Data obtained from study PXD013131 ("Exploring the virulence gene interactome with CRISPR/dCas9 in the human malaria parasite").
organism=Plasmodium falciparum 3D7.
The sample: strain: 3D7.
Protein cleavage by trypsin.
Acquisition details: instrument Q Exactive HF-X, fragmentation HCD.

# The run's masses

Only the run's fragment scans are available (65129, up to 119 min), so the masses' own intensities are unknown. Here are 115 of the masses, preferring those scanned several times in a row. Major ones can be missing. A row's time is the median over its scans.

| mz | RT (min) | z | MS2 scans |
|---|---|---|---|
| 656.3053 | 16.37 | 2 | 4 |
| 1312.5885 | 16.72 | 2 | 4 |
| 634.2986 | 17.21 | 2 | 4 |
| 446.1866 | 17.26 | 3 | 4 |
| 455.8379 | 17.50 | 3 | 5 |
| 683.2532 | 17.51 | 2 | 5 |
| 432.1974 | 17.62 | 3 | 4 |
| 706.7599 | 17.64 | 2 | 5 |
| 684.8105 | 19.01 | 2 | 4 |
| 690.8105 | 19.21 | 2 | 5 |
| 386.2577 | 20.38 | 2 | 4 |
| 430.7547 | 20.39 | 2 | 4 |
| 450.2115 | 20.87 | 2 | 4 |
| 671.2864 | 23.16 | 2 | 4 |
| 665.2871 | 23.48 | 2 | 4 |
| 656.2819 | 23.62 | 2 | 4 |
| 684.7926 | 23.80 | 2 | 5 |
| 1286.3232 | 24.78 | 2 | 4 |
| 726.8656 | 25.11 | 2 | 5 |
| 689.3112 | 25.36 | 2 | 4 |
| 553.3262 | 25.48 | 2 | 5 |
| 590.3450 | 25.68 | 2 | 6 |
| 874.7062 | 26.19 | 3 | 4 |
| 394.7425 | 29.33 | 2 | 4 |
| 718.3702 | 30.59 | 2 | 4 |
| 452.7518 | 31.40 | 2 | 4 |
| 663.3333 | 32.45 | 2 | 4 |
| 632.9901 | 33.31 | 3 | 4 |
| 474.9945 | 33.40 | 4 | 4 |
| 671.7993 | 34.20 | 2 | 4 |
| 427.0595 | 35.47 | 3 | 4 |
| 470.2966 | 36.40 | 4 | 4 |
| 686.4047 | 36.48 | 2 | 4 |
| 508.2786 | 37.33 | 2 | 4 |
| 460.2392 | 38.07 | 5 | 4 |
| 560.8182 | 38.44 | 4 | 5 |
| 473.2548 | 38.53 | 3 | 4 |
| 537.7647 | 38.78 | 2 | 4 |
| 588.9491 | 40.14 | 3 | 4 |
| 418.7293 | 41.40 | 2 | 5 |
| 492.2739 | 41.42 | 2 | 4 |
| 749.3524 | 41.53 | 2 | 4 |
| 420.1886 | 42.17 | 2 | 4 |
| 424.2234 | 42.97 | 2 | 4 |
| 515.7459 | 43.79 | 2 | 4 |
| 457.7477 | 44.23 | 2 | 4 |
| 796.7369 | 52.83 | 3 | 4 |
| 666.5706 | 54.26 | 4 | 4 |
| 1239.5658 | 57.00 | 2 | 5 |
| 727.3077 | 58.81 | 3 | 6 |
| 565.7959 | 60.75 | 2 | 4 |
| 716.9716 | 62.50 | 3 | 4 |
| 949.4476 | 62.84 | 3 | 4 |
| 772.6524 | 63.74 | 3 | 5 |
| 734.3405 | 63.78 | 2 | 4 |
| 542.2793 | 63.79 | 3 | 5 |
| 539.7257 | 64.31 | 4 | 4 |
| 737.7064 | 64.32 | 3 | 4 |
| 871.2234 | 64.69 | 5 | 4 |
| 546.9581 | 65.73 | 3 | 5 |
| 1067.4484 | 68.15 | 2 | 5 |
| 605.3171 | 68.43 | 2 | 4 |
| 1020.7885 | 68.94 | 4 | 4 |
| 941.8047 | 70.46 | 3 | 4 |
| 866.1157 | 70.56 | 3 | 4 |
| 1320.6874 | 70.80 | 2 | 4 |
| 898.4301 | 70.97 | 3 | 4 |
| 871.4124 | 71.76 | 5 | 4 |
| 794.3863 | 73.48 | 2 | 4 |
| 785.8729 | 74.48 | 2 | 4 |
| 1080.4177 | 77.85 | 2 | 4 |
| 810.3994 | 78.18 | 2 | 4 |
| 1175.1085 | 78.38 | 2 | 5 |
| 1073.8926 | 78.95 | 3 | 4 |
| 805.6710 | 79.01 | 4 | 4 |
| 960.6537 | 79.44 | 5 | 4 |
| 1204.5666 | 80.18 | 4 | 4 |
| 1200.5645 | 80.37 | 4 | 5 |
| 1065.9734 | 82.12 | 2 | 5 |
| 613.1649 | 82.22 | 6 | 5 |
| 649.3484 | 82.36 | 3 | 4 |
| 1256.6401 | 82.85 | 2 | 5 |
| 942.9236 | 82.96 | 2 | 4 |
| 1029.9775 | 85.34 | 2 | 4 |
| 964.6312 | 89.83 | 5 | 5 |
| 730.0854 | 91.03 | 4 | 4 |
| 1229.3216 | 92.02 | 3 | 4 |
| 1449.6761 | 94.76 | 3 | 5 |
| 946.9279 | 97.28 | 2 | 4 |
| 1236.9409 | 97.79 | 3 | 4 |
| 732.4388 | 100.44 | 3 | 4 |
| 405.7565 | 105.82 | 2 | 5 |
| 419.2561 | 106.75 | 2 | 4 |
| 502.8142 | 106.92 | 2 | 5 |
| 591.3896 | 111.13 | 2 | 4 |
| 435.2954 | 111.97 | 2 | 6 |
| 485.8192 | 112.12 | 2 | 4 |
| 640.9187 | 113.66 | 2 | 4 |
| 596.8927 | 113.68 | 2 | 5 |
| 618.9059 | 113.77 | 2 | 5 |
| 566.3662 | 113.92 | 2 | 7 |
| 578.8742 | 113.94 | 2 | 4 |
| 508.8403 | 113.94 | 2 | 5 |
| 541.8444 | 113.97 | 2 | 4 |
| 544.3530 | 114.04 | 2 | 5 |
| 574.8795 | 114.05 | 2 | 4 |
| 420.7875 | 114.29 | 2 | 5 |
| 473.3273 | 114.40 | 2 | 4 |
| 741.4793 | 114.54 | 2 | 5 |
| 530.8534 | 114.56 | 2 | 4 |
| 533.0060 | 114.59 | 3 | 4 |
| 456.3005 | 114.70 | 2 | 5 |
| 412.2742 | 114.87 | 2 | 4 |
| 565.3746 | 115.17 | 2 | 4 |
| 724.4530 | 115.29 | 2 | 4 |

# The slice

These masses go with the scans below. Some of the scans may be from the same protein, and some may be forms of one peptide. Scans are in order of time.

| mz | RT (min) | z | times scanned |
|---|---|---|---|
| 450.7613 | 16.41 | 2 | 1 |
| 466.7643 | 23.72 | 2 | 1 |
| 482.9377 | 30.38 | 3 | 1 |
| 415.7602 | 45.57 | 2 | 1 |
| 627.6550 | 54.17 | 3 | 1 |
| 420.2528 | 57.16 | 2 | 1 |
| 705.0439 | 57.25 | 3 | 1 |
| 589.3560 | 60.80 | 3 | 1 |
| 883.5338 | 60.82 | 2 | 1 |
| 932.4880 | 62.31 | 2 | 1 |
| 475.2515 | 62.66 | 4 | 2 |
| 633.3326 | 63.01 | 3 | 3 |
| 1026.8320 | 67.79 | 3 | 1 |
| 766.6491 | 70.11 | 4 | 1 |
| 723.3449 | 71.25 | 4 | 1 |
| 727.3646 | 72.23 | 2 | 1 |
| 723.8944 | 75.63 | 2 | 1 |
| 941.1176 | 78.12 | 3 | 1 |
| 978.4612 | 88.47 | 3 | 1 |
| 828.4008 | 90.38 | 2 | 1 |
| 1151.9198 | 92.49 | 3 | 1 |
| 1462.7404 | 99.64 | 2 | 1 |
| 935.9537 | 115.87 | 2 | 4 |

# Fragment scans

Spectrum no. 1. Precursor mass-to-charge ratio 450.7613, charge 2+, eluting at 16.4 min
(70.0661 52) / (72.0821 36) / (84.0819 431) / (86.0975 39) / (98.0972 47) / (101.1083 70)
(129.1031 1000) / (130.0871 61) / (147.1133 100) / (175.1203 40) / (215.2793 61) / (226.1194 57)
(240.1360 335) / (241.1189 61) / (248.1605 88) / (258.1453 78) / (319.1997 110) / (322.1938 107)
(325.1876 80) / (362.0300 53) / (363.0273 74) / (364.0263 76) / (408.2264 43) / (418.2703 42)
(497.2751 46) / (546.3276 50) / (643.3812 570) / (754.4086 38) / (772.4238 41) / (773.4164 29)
First choice: KEPGAVTAK, probability 95%
Ions assigned: 70.0661 Imm-P; 72.0821 Imm-V; 84.0819 Imm-K-NH3; 101.1083 a1; 129.1031 y1-H2O; 130.0871 y1-NH3; 147.1133 y1; 226.1194 int. PGA; 240.1360 b2-H2O; 241.1189 b2-NH3; 258.1453 b2; 319.1997 y3; 322.1938 y7²⁺; 325.1876 int. PGAV; 418.2703 y4; 497.2751 int. PGAVTA; 546.3276 y6; 643.3812 y7; 754.4086 b8; 772.4238 y8

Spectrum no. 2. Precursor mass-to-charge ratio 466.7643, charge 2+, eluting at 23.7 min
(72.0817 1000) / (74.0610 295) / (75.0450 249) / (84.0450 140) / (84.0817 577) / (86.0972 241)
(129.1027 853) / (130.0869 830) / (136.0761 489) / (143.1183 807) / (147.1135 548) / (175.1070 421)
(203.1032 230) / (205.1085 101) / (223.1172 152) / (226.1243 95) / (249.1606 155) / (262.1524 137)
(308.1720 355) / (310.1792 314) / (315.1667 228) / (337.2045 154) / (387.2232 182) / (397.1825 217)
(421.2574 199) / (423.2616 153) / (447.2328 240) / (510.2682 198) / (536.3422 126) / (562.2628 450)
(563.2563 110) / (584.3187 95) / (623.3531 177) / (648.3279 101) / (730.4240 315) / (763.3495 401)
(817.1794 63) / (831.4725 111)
First choice: TTGHIIYK, probability 99%
Ions assigned: 74.0610 a1; 84.0817 Imm-K-NH3; 86.0972 Imm-L/I; 129.1027 y1-H2O; 130.0869 y1-NH3; 136.0761 Imm-Y; 147.1135 y1; 175.1070 a2; 203.1032 b2; 308.1720 int. GHI; 310.1792 y2; 337.2045 y5²⁺; 397.1825 b4; 421.2574 int. GHII; 423.2616 y3; 510.2682 b5; 536.3422 y4; 623.3531 b6; 730.4240 y6; 831.4725 y7

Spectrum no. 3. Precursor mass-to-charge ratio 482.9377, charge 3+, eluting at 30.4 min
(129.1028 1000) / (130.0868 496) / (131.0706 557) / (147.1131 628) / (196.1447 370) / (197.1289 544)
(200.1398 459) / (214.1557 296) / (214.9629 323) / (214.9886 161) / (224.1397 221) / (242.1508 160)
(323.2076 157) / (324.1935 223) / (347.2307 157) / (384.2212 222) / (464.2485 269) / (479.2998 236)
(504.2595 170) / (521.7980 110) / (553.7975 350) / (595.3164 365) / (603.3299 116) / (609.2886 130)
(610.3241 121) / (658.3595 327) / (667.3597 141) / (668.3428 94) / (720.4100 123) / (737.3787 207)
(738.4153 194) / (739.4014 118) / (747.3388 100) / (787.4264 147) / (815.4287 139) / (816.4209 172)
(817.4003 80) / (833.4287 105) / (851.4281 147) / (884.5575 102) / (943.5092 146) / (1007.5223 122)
First choice: QIVVGVNKM[+15.9949]DTVK, probability 99%
Ions assigned: 129.1028 y1-H2O; 130.0868 y1-NH3; 147.1131 y1; 214.1557 a2; 224.1397 b2-H2O; 242.1508 b2; 323.2076 b3-H2O; 324.1935 b3-NH3; 347.2307 y3; 479.2998 b5-H2O; 504.2595 y9²⁺; 521.7980 y10-CH4SO²⁺; 553.7975 y10²⁺; 603.3299 y11²⁺; 609.2886 y5; 737.3787 y6; 787.4264 y7-CH4SO; 833.4287 y7-H2O; 851.4281 y7; 1007.5223 y9

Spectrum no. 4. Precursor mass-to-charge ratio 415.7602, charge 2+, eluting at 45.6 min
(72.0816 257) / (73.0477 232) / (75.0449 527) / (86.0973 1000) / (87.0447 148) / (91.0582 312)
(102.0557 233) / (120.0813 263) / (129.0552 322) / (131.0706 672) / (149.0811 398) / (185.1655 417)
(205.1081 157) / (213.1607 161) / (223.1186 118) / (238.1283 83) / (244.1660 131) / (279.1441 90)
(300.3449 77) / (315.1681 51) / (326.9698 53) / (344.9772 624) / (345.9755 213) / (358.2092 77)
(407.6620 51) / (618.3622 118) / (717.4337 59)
First choice: IVFINPK, probability 90%
Ions assigned: 72.0816 Imm-V; 86.0973 Imm-L/I; 120.0813 Imm-F; 185.1655 a2; 213.1607 b2; 244.1660 y2; 358.2092 y3; 618.3622 y5; 717.4337 y6

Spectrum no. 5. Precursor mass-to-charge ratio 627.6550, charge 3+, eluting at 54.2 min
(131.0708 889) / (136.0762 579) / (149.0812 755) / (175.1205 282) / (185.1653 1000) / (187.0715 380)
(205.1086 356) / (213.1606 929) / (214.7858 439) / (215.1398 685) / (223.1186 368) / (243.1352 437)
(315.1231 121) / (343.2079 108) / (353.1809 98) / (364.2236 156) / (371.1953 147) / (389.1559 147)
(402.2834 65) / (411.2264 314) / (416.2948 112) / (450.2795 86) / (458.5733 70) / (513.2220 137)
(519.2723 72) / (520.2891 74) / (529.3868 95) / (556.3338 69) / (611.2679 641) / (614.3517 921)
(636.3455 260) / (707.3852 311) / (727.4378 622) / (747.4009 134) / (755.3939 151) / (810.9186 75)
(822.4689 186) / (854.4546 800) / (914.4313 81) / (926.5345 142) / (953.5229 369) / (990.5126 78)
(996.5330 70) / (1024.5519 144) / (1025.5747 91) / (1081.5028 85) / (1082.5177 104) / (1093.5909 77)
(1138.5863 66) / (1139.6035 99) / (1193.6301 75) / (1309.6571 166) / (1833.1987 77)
First choice: IEESLGNNAVFAGEKFR, probability 99%
Ions assigned: 175.1205 y1; 215.1398 a2; 243.1352 b2; 450.2795 y3; 636.3455 y5; 707.3852 y6; 755.3939 y14²⁺; 810.9186 y15-H2O²⁺; 854.4546 y7; 953.5229 y8; 1024.5519 y9; 1138.5863 y10; 1309.6571 y12

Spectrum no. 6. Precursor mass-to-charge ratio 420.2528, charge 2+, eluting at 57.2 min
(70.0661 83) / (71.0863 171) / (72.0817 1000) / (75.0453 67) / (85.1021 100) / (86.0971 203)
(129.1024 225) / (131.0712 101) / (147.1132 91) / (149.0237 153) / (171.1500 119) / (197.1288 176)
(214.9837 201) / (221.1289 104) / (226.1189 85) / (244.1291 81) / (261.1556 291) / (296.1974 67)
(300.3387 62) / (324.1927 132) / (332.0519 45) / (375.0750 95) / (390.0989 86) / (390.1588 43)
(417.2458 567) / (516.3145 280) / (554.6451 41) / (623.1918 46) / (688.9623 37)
First choice: [-17.0265]-QIVVGVNK, probability 95%
Ions assigned: 72.0817 Imm-V; 86.0971 Imm-L/I; 129.1024 y1-H2O; 147.1132 y1; 197.1288 a2; 244.1291 y2-NH3; 261.1556 y2; 296.1974 a3; 324.1927 b3; 417.2458 y4; 516.3145 y5

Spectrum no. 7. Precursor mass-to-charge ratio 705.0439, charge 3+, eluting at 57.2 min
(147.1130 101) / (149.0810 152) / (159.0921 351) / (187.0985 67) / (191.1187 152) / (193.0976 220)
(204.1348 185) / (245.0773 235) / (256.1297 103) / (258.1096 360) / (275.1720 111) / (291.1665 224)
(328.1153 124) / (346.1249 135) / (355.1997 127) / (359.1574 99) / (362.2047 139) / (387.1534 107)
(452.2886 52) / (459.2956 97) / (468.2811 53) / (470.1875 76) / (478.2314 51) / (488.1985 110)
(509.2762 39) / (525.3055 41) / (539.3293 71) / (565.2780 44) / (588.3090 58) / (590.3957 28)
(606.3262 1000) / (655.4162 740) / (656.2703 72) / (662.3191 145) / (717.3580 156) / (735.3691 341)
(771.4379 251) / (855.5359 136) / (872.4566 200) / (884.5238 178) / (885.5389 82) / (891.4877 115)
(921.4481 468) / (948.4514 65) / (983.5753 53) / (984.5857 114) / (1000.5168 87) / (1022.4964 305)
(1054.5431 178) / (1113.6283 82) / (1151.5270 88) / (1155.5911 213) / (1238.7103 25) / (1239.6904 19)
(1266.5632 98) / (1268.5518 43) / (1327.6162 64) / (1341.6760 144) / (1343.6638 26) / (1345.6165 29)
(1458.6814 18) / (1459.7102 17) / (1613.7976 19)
First choice: GYEKPSPIQEESIPVALAGK, probability 99%
Ions assigned: 147.1130 y1; 193.0976 a2; 204.1348 y2; 275.1720 y3; 328.1153 int. EES-H2O; 346.1249 int. EES; 355.1997 int. EKP; 452.2886 int. PVALA; 459.2956 y5; 478.2314 b4; 565.2780 b10²⁺; 655.4162 y7; 662.3191 b6; 855.5359 y9; 872.4566 b8; 984.5857 y10; 1000.5168 b9; 1113.6283 y11; 1327.6162 b12-H2O; 1345.6165 b12
Another precursor seems to contribute: AADETWEPFASGK, charge 2, m/z 704.82; its peaks: 258.1096 b3; 291.1665 y3; 362.2047 y4; 387.1534 b4; 488.1985 b5; 509.2762 y5; 606.3262 y6; 735.3691 y7; 921.4481 y8; 1022.4964 y9; 1266.5632 y11

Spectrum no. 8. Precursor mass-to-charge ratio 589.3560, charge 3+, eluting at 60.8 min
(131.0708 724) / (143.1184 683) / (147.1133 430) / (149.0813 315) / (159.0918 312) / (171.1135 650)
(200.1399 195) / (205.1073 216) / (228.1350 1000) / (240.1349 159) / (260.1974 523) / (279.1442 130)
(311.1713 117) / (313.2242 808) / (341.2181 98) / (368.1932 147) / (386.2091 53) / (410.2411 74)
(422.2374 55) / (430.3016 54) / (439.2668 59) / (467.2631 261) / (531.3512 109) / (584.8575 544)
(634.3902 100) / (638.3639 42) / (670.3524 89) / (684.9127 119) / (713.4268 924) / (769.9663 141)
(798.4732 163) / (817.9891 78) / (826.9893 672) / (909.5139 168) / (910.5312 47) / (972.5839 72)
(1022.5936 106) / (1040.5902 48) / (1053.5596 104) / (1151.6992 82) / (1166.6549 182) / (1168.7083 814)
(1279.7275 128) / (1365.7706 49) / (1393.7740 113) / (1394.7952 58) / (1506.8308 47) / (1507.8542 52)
First choice: IGGIGTVPVGRVETGILK, probability 99%
Ions assigned: 143.1184 a2; 147.1133 y1; 171.1135 b2; 200.1399 a3; 228.1350 b3; 260.1974 y2; 313.2242 a4; 341.2181 b4; 430.3016 y4; 531.3512 y5; 584.8575 y11²⁺; 634.3902 y12²⁺; 638.3639 int. PVGRVE; 684.9127 y13²⁺; 713.4268 y14²⁺; 769.9663 y15²⁺; 798.4732 y16²⁺; 817.9891 y17-H2O²⁺; 826.9893 y17²⁺; 972.5839 y9; 1168.7083 y11; 1393.7740 b15

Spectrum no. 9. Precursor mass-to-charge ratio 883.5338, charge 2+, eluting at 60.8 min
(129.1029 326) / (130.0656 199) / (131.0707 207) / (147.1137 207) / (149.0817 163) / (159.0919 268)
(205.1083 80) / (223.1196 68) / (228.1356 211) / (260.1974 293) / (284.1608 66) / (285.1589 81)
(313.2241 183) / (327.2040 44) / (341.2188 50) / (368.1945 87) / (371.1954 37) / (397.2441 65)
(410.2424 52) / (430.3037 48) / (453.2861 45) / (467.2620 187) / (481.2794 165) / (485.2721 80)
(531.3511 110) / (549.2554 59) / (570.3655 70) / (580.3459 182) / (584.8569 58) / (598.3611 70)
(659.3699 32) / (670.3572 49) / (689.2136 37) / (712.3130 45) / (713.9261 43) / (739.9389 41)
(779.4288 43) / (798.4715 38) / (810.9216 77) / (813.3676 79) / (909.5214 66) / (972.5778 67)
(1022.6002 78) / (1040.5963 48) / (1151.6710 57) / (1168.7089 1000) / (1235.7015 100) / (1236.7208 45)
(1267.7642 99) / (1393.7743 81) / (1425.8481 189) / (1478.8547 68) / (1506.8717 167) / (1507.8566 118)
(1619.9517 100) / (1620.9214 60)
Same neutral mass as scan 8, at another charge and at about the same time. Shared peaks include scan 8's y1, y2, y4, y5, y9, y11, y11²⁺ and y16²⁺.
First choice: IGGIGTVPVGRVETGILK, probability 99%
Ions assigned: 129.1029 y1-H2O; 147.1137 y1; 228.1356 b3; 260.1974 y2; 285.1589 int. GGIG; 313.2241 a4; 341.2188 b4; 397.2441 int. TVPV; 430.3037 y4; 481.2794 b6-H2O; 531.3511 y5; 570.3655 a7; 580.3459 b7-H2O; 584.8569 y11²⁺; 598.3611 b7; 798.4715 y16²⁺; 972.5778 y9; 1151.6710 y11-NH3; 1168.7089 y11; 1235.7015 b13; 1267.7642 y12; 1393.7743 b15; 1425.8481 y14; 1506.8717 b16; 1619.9517 b17

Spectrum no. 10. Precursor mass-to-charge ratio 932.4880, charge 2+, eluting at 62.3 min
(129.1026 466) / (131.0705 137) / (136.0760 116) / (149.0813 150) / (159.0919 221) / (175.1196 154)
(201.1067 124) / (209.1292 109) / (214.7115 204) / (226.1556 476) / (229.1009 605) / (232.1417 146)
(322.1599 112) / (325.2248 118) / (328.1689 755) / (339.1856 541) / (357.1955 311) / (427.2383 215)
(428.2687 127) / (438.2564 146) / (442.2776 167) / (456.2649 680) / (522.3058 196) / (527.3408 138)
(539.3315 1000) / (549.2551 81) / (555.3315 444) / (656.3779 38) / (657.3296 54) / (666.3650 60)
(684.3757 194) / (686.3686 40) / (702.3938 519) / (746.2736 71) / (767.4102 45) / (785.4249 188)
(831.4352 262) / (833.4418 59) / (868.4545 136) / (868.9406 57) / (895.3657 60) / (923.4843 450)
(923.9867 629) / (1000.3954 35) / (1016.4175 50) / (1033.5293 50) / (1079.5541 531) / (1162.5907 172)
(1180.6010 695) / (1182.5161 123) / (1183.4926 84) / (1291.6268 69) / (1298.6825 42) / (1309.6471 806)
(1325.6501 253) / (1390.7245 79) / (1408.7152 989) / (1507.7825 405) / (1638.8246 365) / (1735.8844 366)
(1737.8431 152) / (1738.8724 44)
First choice: KPMVVETFTEYPPLGR, probability 99%
Ions assigned: 136.0760 Imm-Y; 175.1196 y1; 201.1067 int. PM-CO; 209.1292 b2-NH3; 226.1556 b2; 229.1009 int. PM; 232.1417 y2; 328.1689 int. PMV; 339.1856 b3-H2O; 357.1955 b3; 427.2383 int. PMVV; 428.2687 a4; 438.2564 b4-H2O; 442.2776 y4; 456.2649 b4; 522.3058 y5-NH3; 527.3408 a5; 539.3315 y5; 555.3315 b5; 656.3779 a6; 657.3296 int. PMVVET; 666.3650 b6-H2O; 684.3757 b6; 702.3938 y6; 767.4102 b7-H2O; 785.4249 b7; 831.4352 y7; 923.4843 p-H2O²⁺; 923.9867 p-H2O²⁺ isotope; 1079.5541 y9; 1162.5907 b10; 1180.6010 y10; 1291.6268 y11-H2O; 1309.6471 y11; 1325.6501 b11; 1408.7152 y12; 1507.7825 y13; 1638.8246 y14; 1735.8844 y15

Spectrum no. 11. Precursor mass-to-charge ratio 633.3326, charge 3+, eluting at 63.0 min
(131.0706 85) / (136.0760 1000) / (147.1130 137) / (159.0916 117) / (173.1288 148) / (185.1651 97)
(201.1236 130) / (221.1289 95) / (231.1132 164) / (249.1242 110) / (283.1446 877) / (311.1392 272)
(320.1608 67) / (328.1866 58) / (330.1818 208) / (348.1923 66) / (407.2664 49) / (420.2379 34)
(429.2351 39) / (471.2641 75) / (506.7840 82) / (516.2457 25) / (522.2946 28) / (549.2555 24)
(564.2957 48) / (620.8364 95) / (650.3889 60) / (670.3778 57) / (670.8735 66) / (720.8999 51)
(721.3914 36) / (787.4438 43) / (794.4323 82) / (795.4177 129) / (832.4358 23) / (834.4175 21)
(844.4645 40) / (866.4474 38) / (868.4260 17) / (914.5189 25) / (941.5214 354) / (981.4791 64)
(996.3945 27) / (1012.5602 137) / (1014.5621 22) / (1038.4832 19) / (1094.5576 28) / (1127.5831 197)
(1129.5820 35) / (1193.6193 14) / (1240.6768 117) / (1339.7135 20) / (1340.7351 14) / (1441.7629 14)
First choice: YFFTVIDAPGHKDFIK, probability 99%
Ions assigned: 136.0760 Imm-Y; 147.1130 y1; 173.1288 int. TV-CO; 201.1236 int. TV; 221.1289 int. FT-CO; 231.1132 int. FT-H2O; 249.1242 int. FT; 283.1446 a2; 311.1392 b2; 328.1866 int. VID; 330.1818 int. FTV-H2O; 348.1923 int. FTV; 407.2664 y3; 420.2379 int. PGHK; 429.2351 int. TVID; 471.2641 y8²⁺; 506.7840 y9²⁺; 522.2946 y4; 564.2957 y10²⁺; 620.8364 y11²⁺; 650.3889 y5; 670.3778 y12²⁺; 670.8735 y12²⁺ isotope; 720.8999 y13²⁺; 787.4438 y6; 794.4323 y14²⁺; 844.4645 y7; 868.4260 b7-H2O; 941.5214 y8; 1012.5602 y9; 1127.5831 y10; 1240.6768 y11

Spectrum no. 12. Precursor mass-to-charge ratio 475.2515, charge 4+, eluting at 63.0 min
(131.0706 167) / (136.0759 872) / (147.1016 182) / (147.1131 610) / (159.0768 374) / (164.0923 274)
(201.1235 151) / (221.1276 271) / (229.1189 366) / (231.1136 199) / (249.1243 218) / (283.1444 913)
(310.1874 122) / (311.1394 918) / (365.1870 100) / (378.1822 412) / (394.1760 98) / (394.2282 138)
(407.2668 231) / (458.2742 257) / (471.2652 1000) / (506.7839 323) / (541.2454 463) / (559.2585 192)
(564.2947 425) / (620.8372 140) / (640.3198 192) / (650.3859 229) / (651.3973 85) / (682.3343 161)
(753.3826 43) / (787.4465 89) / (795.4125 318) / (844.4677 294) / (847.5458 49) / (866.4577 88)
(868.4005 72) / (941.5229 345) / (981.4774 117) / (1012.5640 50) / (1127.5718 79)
The same neutral mass as scan 11, in a different charge state and at about the same time. The peaks in common include scan 11's y7, y8, y8²⁺, y9, y9²⁺, y10, y10²⁺ and y11²⁺.
First choice: YFFTVIDAPGHKDFIK, probability 99%
Ions assigned: 136.0759 Imm-Y; 147.1131 y1; 201.1235 int. TV; 221.1276 int. FT-CO; 229.1189 int. ID; 231.1136 int. FT-H2O; 249.1243 int. FT; 283.1444 a2; 311.1394 b2; 394.2282 y6²⁺; 407.2668 y3; 471.2652 y8²⁺; 506.7839 y9²⁺; 541.2454 b4-H2O; 559.2585 b4; 564.2947 y10²⁺; 620.8372 y11²⁺; 640.3198 b5-H2O; 650.3859 y5; 682.3343 int. PGHKDF; 787.4465 y6; 844.4677 y7; 941.5229 y8; 1012.5640 y9; 1127.5718 y10

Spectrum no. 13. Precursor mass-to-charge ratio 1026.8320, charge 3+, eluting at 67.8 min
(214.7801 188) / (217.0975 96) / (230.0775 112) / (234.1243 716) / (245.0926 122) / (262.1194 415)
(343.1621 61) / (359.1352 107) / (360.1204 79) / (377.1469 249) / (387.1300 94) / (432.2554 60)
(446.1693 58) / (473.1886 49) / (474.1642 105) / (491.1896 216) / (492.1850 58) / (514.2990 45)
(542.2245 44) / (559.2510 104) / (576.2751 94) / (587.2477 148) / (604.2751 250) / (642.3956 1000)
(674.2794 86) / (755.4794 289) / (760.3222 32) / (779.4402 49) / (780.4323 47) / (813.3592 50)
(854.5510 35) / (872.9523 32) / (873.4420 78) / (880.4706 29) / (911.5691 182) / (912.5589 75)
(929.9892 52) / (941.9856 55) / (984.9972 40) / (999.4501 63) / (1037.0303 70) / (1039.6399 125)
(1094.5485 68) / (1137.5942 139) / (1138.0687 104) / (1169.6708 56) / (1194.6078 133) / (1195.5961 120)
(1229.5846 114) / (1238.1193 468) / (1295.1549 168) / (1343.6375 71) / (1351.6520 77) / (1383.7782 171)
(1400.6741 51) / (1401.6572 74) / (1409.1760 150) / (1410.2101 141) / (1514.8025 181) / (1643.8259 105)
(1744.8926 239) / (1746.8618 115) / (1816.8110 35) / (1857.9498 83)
First choice: NFDNLSNSNSQITEMTNEQGVIPLREK, probability 99%
Ions assigned: 230.0775 int. DN; 234.1243 a2; 245.0926 b2-NH3; 262.1194 b2; 343.1621 int. DNL; 359.1352 b3-H2O; 360.1204 b3-NH3; 377.1469 b3; 432.2554 y3; 474.1642 b4-NH3; 491.1896 b4; 576.2751 a5; 587.2477 b5-NH3; 604.2751 b5; 642.3956 y5; 674.2794 b6-NH3; 755.4794 y6; 854.5510 y7; 872.9523 y15²⁺; 911.5691 y8; 984.9972 y17-NH3²⁺; 1037.0303 y18²⁺; 1039.6399 y9; 1137.5942 y20²⁺; 1194.6078 y21²⁺; 1229.5846 y22-NH3²⁺; 1238.1193 y22²⁺; 1351.6520 y24²⁺; 1383.7782 y12; 1400.6741 y25-NH3²⁺; 1409.1760 y25²⁺; 1514.8025 y13; 1643.8259 y14; 1744.8926 y15; 1857.9498 y16

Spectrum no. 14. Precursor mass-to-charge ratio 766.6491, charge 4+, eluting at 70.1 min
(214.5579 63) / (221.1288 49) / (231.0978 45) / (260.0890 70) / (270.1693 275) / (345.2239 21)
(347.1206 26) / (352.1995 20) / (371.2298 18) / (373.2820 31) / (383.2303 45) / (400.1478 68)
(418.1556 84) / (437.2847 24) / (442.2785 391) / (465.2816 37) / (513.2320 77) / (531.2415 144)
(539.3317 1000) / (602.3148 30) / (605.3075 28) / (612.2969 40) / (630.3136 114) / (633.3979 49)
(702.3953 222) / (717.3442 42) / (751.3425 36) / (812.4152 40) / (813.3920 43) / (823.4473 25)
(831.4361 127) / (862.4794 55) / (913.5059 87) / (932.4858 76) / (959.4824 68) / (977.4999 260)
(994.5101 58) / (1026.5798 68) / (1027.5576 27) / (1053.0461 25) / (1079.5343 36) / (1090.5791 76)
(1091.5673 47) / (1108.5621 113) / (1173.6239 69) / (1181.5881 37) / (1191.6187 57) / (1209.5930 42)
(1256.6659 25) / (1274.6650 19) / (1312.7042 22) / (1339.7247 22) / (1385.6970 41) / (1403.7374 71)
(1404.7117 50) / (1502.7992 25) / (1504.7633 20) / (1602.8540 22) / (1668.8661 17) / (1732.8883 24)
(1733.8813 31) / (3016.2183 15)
Compared with scan 10, this peptide measures about 1199.61 Da heavier. The peaks in common include that scan's y4, y5, y6 and y7.
First choice: SGDSALVSLEPKKPM[+15.9949]VVETFTEYPPLGR, probability 99%
Ions assigned: 231.0978 int. ET; 260.0890 b3; 270.1693 y5²⁺; 345.2239 y3; 347.1206 b4; 371.2298 int. SALV; 400.1478 b5-H2O; 418.1556 b5; 442.2785 y4; 513.2320 b6-H2O; 531.2415 b6; 539.3317 y5; 602.3148 a7; 612.2969 b7-H2O; 630.3136 b7; 702.3953 y6; 717.3442 b8; 812.4152 b9-H2O; 831.4361 y7; 932.4858 y8; 959.4824 b10; 1053.0461 y18²⁺; 1108.5621 b21-NH3²⁺; 1181.5881 b22²⁺; 1312.7042 b13; 1733.8813 y15-H2O
Another precursor seems to contribute: IITHPNFNGNTLDNDIM[+15.9949]LIK, charge 3, m/z 767.06; its peaks: 373.2820 y3; 465.2816 b4; 633.3979 y5; 823.4473 b7; 977.4999 y8; 994.5101 b9; 1090.5791 y9

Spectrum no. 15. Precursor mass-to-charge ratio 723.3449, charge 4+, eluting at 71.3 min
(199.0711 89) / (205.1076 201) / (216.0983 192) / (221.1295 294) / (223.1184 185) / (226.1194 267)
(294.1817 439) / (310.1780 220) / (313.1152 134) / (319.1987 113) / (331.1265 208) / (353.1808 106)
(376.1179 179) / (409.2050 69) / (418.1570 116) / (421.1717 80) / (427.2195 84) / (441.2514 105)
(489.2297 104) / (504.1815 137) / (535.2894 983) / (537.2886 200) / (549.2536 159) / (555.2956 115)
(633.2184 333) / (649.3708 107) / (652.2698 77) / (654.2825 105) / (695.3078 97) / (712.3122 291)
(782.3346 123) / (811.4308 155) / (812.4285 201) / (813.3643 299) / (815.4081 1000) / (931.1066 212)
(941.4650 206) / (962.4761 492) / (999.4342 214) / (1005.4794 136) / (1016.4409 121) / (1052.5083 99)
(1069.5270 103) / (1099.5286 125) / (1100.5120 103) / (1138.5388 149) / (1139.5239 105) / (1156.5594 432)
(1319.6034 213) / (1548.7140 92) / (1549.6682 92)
First choice: VSTNDVHQSFINTQYGHFPYNFFK, probability 99%
Ions assigned: 221.1295 y3²⁺; 294.1817 y2; 313.1152 int. TND-H2O; 331.1265 int. TND; 418.1570 int. STND; 441.2514 y3; 549.2536 b10-H2O²⁺; 555.2956 y4; 815.4081 y6; 931.1066 y23³⁺; 962.4761 y7; 1005.4794 y16²⁺; 1069.5270 y17²⁺; 1099.5286 y8; 1139.5239 y9-NH3; 1156.5594 y9; 1319.6034 y10; 1548.7140 y12

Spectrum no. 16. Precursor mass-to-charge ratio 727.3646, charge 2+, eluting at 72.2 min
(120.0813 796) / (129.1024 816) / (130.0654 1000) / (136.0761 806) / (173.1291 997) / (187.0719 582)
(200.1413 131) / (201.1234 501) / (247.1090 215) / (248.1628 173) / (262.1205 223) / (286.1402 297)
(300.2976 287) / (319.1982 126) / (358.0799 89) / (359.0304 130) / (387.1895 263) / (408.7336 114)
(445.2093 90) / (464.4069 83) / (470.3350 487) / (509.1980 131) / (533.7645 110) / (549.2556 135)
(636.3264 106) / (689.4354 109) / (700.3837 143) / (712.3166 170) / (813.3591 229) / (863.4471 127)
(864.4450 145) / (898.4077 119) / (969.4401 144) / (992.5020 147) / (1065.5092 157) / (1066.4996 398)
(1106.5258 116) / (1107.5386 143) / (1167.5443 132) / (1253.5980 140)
First choice: SIFNEYDDPILK, probability 99%
Ions assigned: 120.0813 Imm-F; 129.1024 y1-H2O; 136.0761 Imm-Y; 173.1291 a2; 201.1234 b2; 445.2093 b4-NH3; 470.3350 y4; 700.3837 y6; 863.4471 y7; 992.5020 y8; 1106.5258 y9; 1107.5386 y9 isotope; 1253.5980 y10

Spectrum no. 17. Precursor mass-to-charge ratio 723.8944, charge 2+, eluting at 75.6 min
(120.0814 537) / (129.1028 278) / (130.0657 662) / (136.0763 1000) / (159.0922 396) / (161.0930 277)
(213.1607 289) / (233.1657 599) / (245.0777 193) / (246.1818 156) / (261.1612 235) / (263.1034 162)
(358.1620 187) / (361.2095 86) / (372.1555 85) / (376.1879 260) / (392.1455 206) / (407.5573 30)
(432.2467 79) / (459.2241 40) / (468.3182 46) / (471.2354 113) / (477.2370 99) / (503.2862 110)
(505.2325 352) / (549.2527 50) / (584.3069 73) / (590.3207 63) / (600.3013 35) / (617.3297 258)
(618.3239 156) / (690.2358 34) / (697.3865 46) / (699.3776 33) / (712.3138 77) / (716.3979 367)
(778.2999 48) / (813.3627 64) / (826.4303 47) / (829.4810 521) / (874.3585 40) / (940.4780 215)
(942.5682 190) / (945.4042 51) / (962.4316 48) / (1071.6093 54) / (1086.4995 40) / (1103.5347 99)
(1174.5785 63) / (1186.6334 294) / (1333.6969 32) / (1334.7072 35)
First choice: IFDEIIVNAADVK, probability 99%
Ions assigned: 120.0814 Imm-F; 129.1028 y1-H2O; 213.1607 int. IV; 233.1657 a2; 245.0777 int. DE; 246.1818 y2; 261.1612 b2; 263.1034 int. FD; 358.1620 int. DEI; 361.2095 y3; 372.1555 int. NAAD; 376.1879 b3; 392.1455 int. FDE; 432.2467 y4; 477.2370 a4; 503.2862 y5; 505.2325 b4; 590.3207 a5; 600.3013 b5-H2O; 617.3297 y6; 618.3239 b5; 699.3776 y7-NH3; 716.3979 y7; 829.4810 y8; 942.5682 y9; 1071.6093 y10; 1186.6334 y11; 1333.6969 y12; 1334.7072 y12 isotope

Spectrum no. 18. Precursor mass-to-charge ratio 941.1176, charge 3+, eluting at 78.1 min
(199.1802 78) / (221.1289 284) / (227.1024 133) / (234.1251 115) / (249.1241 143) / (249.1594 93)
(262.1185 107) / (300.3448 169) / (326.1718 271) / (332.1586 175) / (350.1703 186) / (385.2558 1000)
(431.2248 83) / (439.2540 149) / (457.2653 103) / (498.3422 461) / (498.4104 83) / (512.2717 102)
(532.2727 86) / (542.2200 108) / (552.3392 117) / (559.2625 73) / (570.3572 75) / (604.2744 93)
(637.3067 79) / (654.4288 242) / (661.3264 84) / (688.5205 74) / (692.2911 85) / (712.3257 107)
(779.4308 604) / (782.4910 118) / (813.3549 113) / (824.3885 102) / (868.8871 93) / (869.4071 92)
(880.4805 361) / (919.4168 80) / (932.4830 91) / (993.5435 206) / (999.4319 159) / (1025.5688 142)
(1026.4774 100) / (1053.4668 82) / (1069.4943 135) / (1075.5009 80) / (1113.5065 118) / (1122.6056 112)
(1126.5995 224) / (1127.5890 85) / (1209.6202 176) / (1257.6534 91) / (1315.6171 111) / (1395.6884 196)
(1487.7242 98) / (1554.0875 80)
Compared with scan 13, this peptide measures about 257.14 Da lighter. Shared peaks include scan 13's b2 and b5. Shifted by that mass: scan 13's y5 to 385.2558 (y3 here), y6 to 498.3422 (y4 here), y8 to 654.4288 (y6 here), y9 to 782.4910 (y7 here), y13 to 1257.6534 (y11 here).
First choice: NFDNLSNSNSQITEMTNEQGVIPLR, probability 90%
Ions assigned: 234.1251 a2; 262.1185 b2; 385.2558 y3; 498.3422 y4; 604.2744 b5; 654.4288 y6; 782.4910 y7; 1025.5688 y9; 1126.5995 y10; 1257.6534 y11; 1487.7242 y13

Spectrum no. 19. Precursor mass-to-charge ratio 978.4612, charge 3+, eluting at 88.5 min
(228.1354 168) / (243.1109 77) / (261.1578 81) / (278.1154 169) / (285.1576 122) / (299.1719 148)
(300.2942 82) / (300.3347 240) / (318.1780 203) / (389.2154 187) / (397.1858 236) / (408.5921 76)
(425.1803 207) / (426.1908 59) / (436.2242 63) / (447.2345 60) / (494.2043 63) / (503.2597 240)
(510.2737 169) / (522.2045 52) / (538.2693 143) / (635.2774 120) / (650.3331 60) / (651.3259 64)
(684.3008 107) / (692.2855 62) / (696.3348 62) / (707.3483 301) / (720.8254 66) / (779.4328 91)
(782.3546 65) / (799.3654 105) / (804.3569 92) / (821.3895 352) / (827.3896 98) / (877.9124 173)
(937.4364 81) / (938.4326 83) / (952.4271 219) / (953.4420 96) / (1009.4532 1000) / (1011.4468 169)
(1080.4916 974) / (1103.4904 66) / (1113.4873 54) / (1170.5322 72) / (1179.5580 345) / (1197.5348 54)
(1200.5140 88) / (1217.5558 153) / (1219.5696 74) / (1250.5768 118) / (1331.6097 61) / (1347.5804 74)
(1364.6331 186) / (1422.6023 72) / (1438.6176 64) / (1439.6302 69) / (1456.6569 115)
First choice: GYGFINFENQQSAINAVAGMNGFNAGNK, probability 99%
Ions assigned: 228.1354 int. IN; 243.1109 int. NQ; 261.1578 y2; 278.1154 b3; 285.1576 int. NAV; 299.1719 int. AIN; 318.1780 y3; 389.2154 y4; 397.1858 a4; 425.1803 b4; 503.2597 y5; 510.2737 a5; 538.2693 b5; 635.2774 b6-NH3; 650.3331 y6; 707.3483 y7; 782.3546 b7-NH3; 799.3654 b7; 804.3569 y8-NH3; 821.3895 y8; 937.4364 y19-H2O²⁺; 952.4271 y9; 1009.4532 y10; 1080.4916 y11; 1170.5322 b10; 1179.5580 y12; 1250.5768 y13; 1364.6331 y14; 1438.6176 b13-H2O; 1439.6302 b13-NH3; 1456.6569 b13

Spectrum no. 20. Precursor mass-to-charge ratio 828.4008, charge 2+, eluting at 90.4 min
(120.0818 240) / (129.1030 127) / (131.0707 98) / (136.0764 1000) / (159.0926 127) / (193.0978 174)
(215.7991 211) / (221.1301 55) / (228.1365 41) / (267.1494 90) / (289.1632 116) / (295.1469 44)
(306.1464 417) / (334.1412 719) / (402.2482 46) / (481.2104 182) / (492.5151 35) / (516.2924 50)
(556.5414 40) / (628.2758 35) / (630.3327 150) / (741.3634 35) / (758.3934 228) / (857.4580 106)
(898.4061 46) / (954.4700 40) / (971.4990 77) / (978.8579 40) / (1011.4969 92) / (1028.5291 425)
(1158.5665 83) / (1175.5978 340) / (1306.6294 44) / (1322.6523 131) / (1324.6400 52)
First choice: [+42.0106]-AGYFFGNVQNNLNR, probability 99%
Ions assigned: 120.0818 Imm-F; 136.0764 Imm-Y; 228.1365 int. VQ; 267.1494 int. FF-CO; 289.1632 y2; 295.1469 int. FF; 306.1464 a3; 334.1412 b3; 402.2482 y3; 481.2104 b4; 516.2924 y4; 628.2758 b5; 630.3327 y5; 741.3634 y6-NH3; 758.3934 y6; 857.4580 y7; 898.4061 b8; 954.4700 y8-NH3; 971.4990 y8; 1011.4969 y9-NH3; 1028.5291 y9; 1158.5665 y10-NH3; 1175.5978 y10; 1322.6523 y11

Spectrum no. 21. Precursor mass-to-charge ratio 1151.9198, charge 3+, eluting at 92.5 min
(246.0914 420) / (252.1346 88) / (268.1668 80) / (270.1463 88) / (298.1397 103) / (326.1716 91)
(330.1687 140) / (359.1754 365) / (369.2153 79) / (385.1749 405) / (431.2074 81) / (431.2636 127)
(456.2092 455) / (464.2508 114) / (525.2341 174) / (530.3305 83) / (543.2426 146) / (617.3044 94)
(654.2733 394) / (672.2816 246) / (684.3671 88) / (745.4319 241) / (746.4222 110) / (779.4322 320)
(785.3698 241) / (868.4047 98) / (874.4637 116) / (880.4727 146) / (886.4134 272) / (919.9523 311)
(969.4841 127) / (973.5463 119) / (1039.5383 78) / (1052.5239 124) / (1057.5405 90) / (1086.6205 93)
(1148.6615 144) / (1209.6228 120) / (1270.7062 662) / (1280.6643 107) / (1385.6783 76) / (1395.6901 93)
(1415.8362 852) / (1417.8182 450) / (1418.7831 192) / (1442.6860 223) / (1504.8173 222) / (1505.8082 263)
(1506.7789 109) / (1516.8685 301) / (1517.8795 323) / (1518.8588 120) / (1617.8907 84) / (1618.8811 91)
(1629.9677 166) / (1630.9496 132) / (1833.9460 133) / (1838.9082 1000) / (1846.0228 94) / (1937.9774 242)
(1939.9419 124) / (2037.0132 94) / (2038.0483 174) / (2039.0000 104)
First choice: NMITGTSQADVALLVVPAEVGGFEGAFSKEGQTK as its M+2 isotope, probability 60%
Ions assigned: 246.0914 b2; 268.1668 int. VPA; 298.1397 int. PAE; 359.1754 b3; 886.4134 b9-H2O; 919.9523 y18²⁺; 969.4841 y19²⁺; 1052.5239 y10; 1385.6783 y13; 1442.6860 y14; 1838.9082 y18; 1937.9774 y19; 2037.0132 y20

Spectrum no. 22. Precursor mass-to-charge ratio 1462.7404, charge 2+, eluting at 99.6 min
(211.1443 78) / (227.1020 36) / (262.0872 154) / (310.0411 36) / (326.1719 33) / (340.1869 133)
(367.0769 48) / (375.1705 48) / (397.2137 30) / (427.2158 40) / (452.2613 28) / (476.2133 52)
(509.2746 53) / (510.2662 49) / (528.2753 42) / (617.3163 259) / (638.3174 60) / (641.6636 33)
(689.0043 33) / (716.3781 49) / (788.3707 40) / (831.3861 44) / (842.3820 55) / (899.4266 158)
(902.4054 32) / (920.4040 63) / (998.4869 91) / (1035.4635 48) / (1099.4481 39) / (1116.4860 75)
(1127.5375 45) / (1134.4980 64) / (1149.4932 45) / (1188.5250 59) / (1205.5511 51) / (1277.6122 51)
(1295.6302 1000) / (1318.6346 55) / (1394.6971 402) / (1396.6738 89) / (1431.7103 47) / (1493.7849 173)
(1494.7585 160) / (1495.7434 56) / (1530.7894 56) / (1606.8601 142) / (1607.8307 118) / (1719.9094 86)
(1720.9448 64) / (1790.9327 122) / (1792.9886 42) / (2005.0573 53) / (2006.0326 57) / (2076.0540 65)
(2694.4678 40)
First choice: NM[+15.9949]ITGTSQADVALLVVPAEVGGFEGAFSK, probability 99%
Ions assigned: 262.0872 b2; 375.1705 b3; 476.2133 b4; 509.2746 y5; 638.3174 y6; 899.4266 y9; 902.4054 b9-H2O; 920.4040 b9; 998.4869 y10; 1116.4860 b11-H2O; 1127.5375 y11; 1134.4980 b11; 1188.5250 b12-NH3; 1205.5511 b12; 1277.6122 y13-H2O; 1295.6302 y13; 1318.6346 b13; 1394.6971 y14; 1431.7103 b14; 1493.7849 y15; 1530.7894 b15; 1606.8601 y16; 1719.9094 y17; 2005.0573 y20

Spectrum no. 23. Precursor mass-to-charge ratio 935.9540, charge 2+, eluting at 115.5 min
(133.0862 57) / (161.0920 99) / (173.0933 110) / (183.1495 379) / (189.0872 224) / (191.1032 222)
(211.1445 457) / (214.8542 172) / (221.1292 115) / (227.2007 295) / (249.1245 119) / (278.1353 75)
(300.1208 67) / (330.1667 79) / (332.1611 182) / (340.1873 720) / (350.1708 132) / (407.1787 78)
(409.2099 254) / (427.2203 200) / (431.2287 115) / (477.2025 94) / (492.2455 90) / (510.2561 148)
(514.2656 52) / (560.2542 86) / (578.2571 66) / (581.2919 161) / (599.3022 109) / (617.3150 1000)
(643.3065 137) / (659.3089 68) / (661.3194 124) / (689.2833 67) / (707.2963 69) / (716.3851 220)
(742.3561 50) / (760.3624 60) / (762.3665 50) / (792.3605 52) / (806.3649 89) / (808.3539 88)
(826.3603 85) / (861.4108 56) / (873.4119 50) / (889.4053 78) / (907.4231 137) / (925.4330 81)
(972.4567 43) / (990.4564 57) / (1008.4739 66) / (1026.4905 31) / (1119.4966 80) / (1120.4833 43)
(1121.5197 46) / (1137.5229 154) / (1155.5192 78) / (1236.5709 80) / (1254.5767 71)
First choice: not identified

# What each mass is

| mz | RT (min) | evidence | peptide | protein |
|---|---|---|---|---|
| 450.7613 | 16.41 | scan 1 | KEPGAVTAK | Elongation factor 1-alpha (Q8I0P6) |
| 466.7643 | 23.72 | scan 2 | TTGHIIYK | Elongation factor 1-alpha (Q8I0P6) |
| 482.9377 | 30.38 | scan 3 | QIVVGVNKM[+15.9949]DTVK | Elongation factor 1-alpha (Q8I0P6) |
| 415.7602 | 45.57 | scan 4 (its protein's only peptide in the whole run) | IVFINPK | BEACH domain-containing protein, putative (Q8IIC2) (rests on one peptide) |
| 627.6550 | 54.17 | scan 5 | IEESLGNNAVFAGEKFR | ENO |
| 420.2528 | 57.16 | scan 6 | [-17.0265]-QIVVGVNK | Elongation factor 1-alpha (Q8I0P6) |
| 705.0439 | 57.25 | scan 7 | GYEKPSPIQEESIPVALAGK | RNA helicase (O97285) |
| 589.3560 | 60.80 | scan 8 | IGGIGTVPVGRVETGILK | Elongation factor 1-alpha (Q8I0P6) |
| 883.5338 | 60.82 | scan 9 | IGGIGTVPVGRVETGILK | Elongation factor 1-alpha (Q8I0P6) |
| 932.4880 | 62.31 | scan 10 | KPMVVETFTEYPPLGR | Elongation factor 1-alpha (Q8I0P6) |
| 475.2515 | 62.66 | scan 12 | YFFTVIDAPGHKDFIK | Elongation factor 1-alpha (Q8I0P6) |
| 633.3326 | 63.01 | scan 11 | YFFTVIDAPGHKDFIK | Elongation factor 1-alpha (Q8I0P6) |
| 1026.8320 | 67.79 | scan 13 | NFDNLSNSNSQITEMTNEQGVIPLREK | ethanolamine kinase (Q8IIB7) |
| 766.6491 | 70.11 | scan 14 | SGDSALVSLEPKKPM[+15.9949]VVETFTEYPPLGR | Elongation factor 1-alpha (Q8I0P6) |
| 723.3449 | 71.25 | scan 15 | VSTNDVHQSFINTQYGHFPYNFFK | RNA-binding protein, putative (C0H5J5) |
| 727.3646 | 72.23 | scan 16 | SIFNEYDDPILK | DNA topoisomerase 2 (Q8ILC8) |
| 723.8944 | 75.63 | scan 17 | IFDEIIVNAADVK | DNA topoisomerase 2 (Q8ILC8) |
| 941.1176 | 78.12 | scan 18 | NFDNLSNSNSQITEMTNEQGVIPLR | ethanolamine kinase (Q8IIB7) |
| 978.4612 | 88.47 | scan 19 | GYGFINFENQQSAINAVAGMNGFNAGNK | RNA-binding protein, putative (C0H5J5) |
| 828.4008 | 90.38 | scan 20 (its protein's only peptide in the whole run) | [+42.0106]-AGYFFGNVQNNLNR | RING zinc finger protein, putative (Q8I1S9) (rests on one peptide) |
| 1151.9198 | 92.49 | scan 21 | NMITGTSQADVALLVVPAEVGGFEGAFSKEGQTK as its M+2 isotope (uncertain) | Elongation factor 1-alpha (Q8I0P6), if the peptide is right |
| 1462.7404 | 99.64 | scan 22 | NM[+15.9949]ITGTSQADVALLVVPAEVGGFEGAFSK | Elongation factor 1-alpha (Q8I0P6) |
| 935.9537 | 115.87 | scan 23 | unlabelled | - |

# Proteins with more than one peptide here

- Scans 1, 2, 3, 6, 8, 9, 10, 11, 12, 14 and 22: 9 peptides of Elongation factor 1-alpha (PF3D7_1357000, Q8I0P6). These scans cover residues 23-30, 85-129, 147-159, 242-259, 382-409 and 430-438 of its 443 residues. Scan 21 may belong here too.
- Scans 13 and 18: 2 peptides of ethanolamine kinase (PF3D7_1124600, Q8IIB7). These scans cover residues 28-54 of its 423 residues.
- Scans 15 and 19: 2 peptides of RNA-binding protein, putative (PF3D7_1360900.1, C0H5J5). These scans cover residues 248-275 and 344-367 of its 389 residues.
- Scans 16 and 17: 2 peptides of DNA topoisomerase 2 (PF3D7_1433500, Q8ILC8). These scans cover residues 62-74 and 840-851 of its 1472 residues.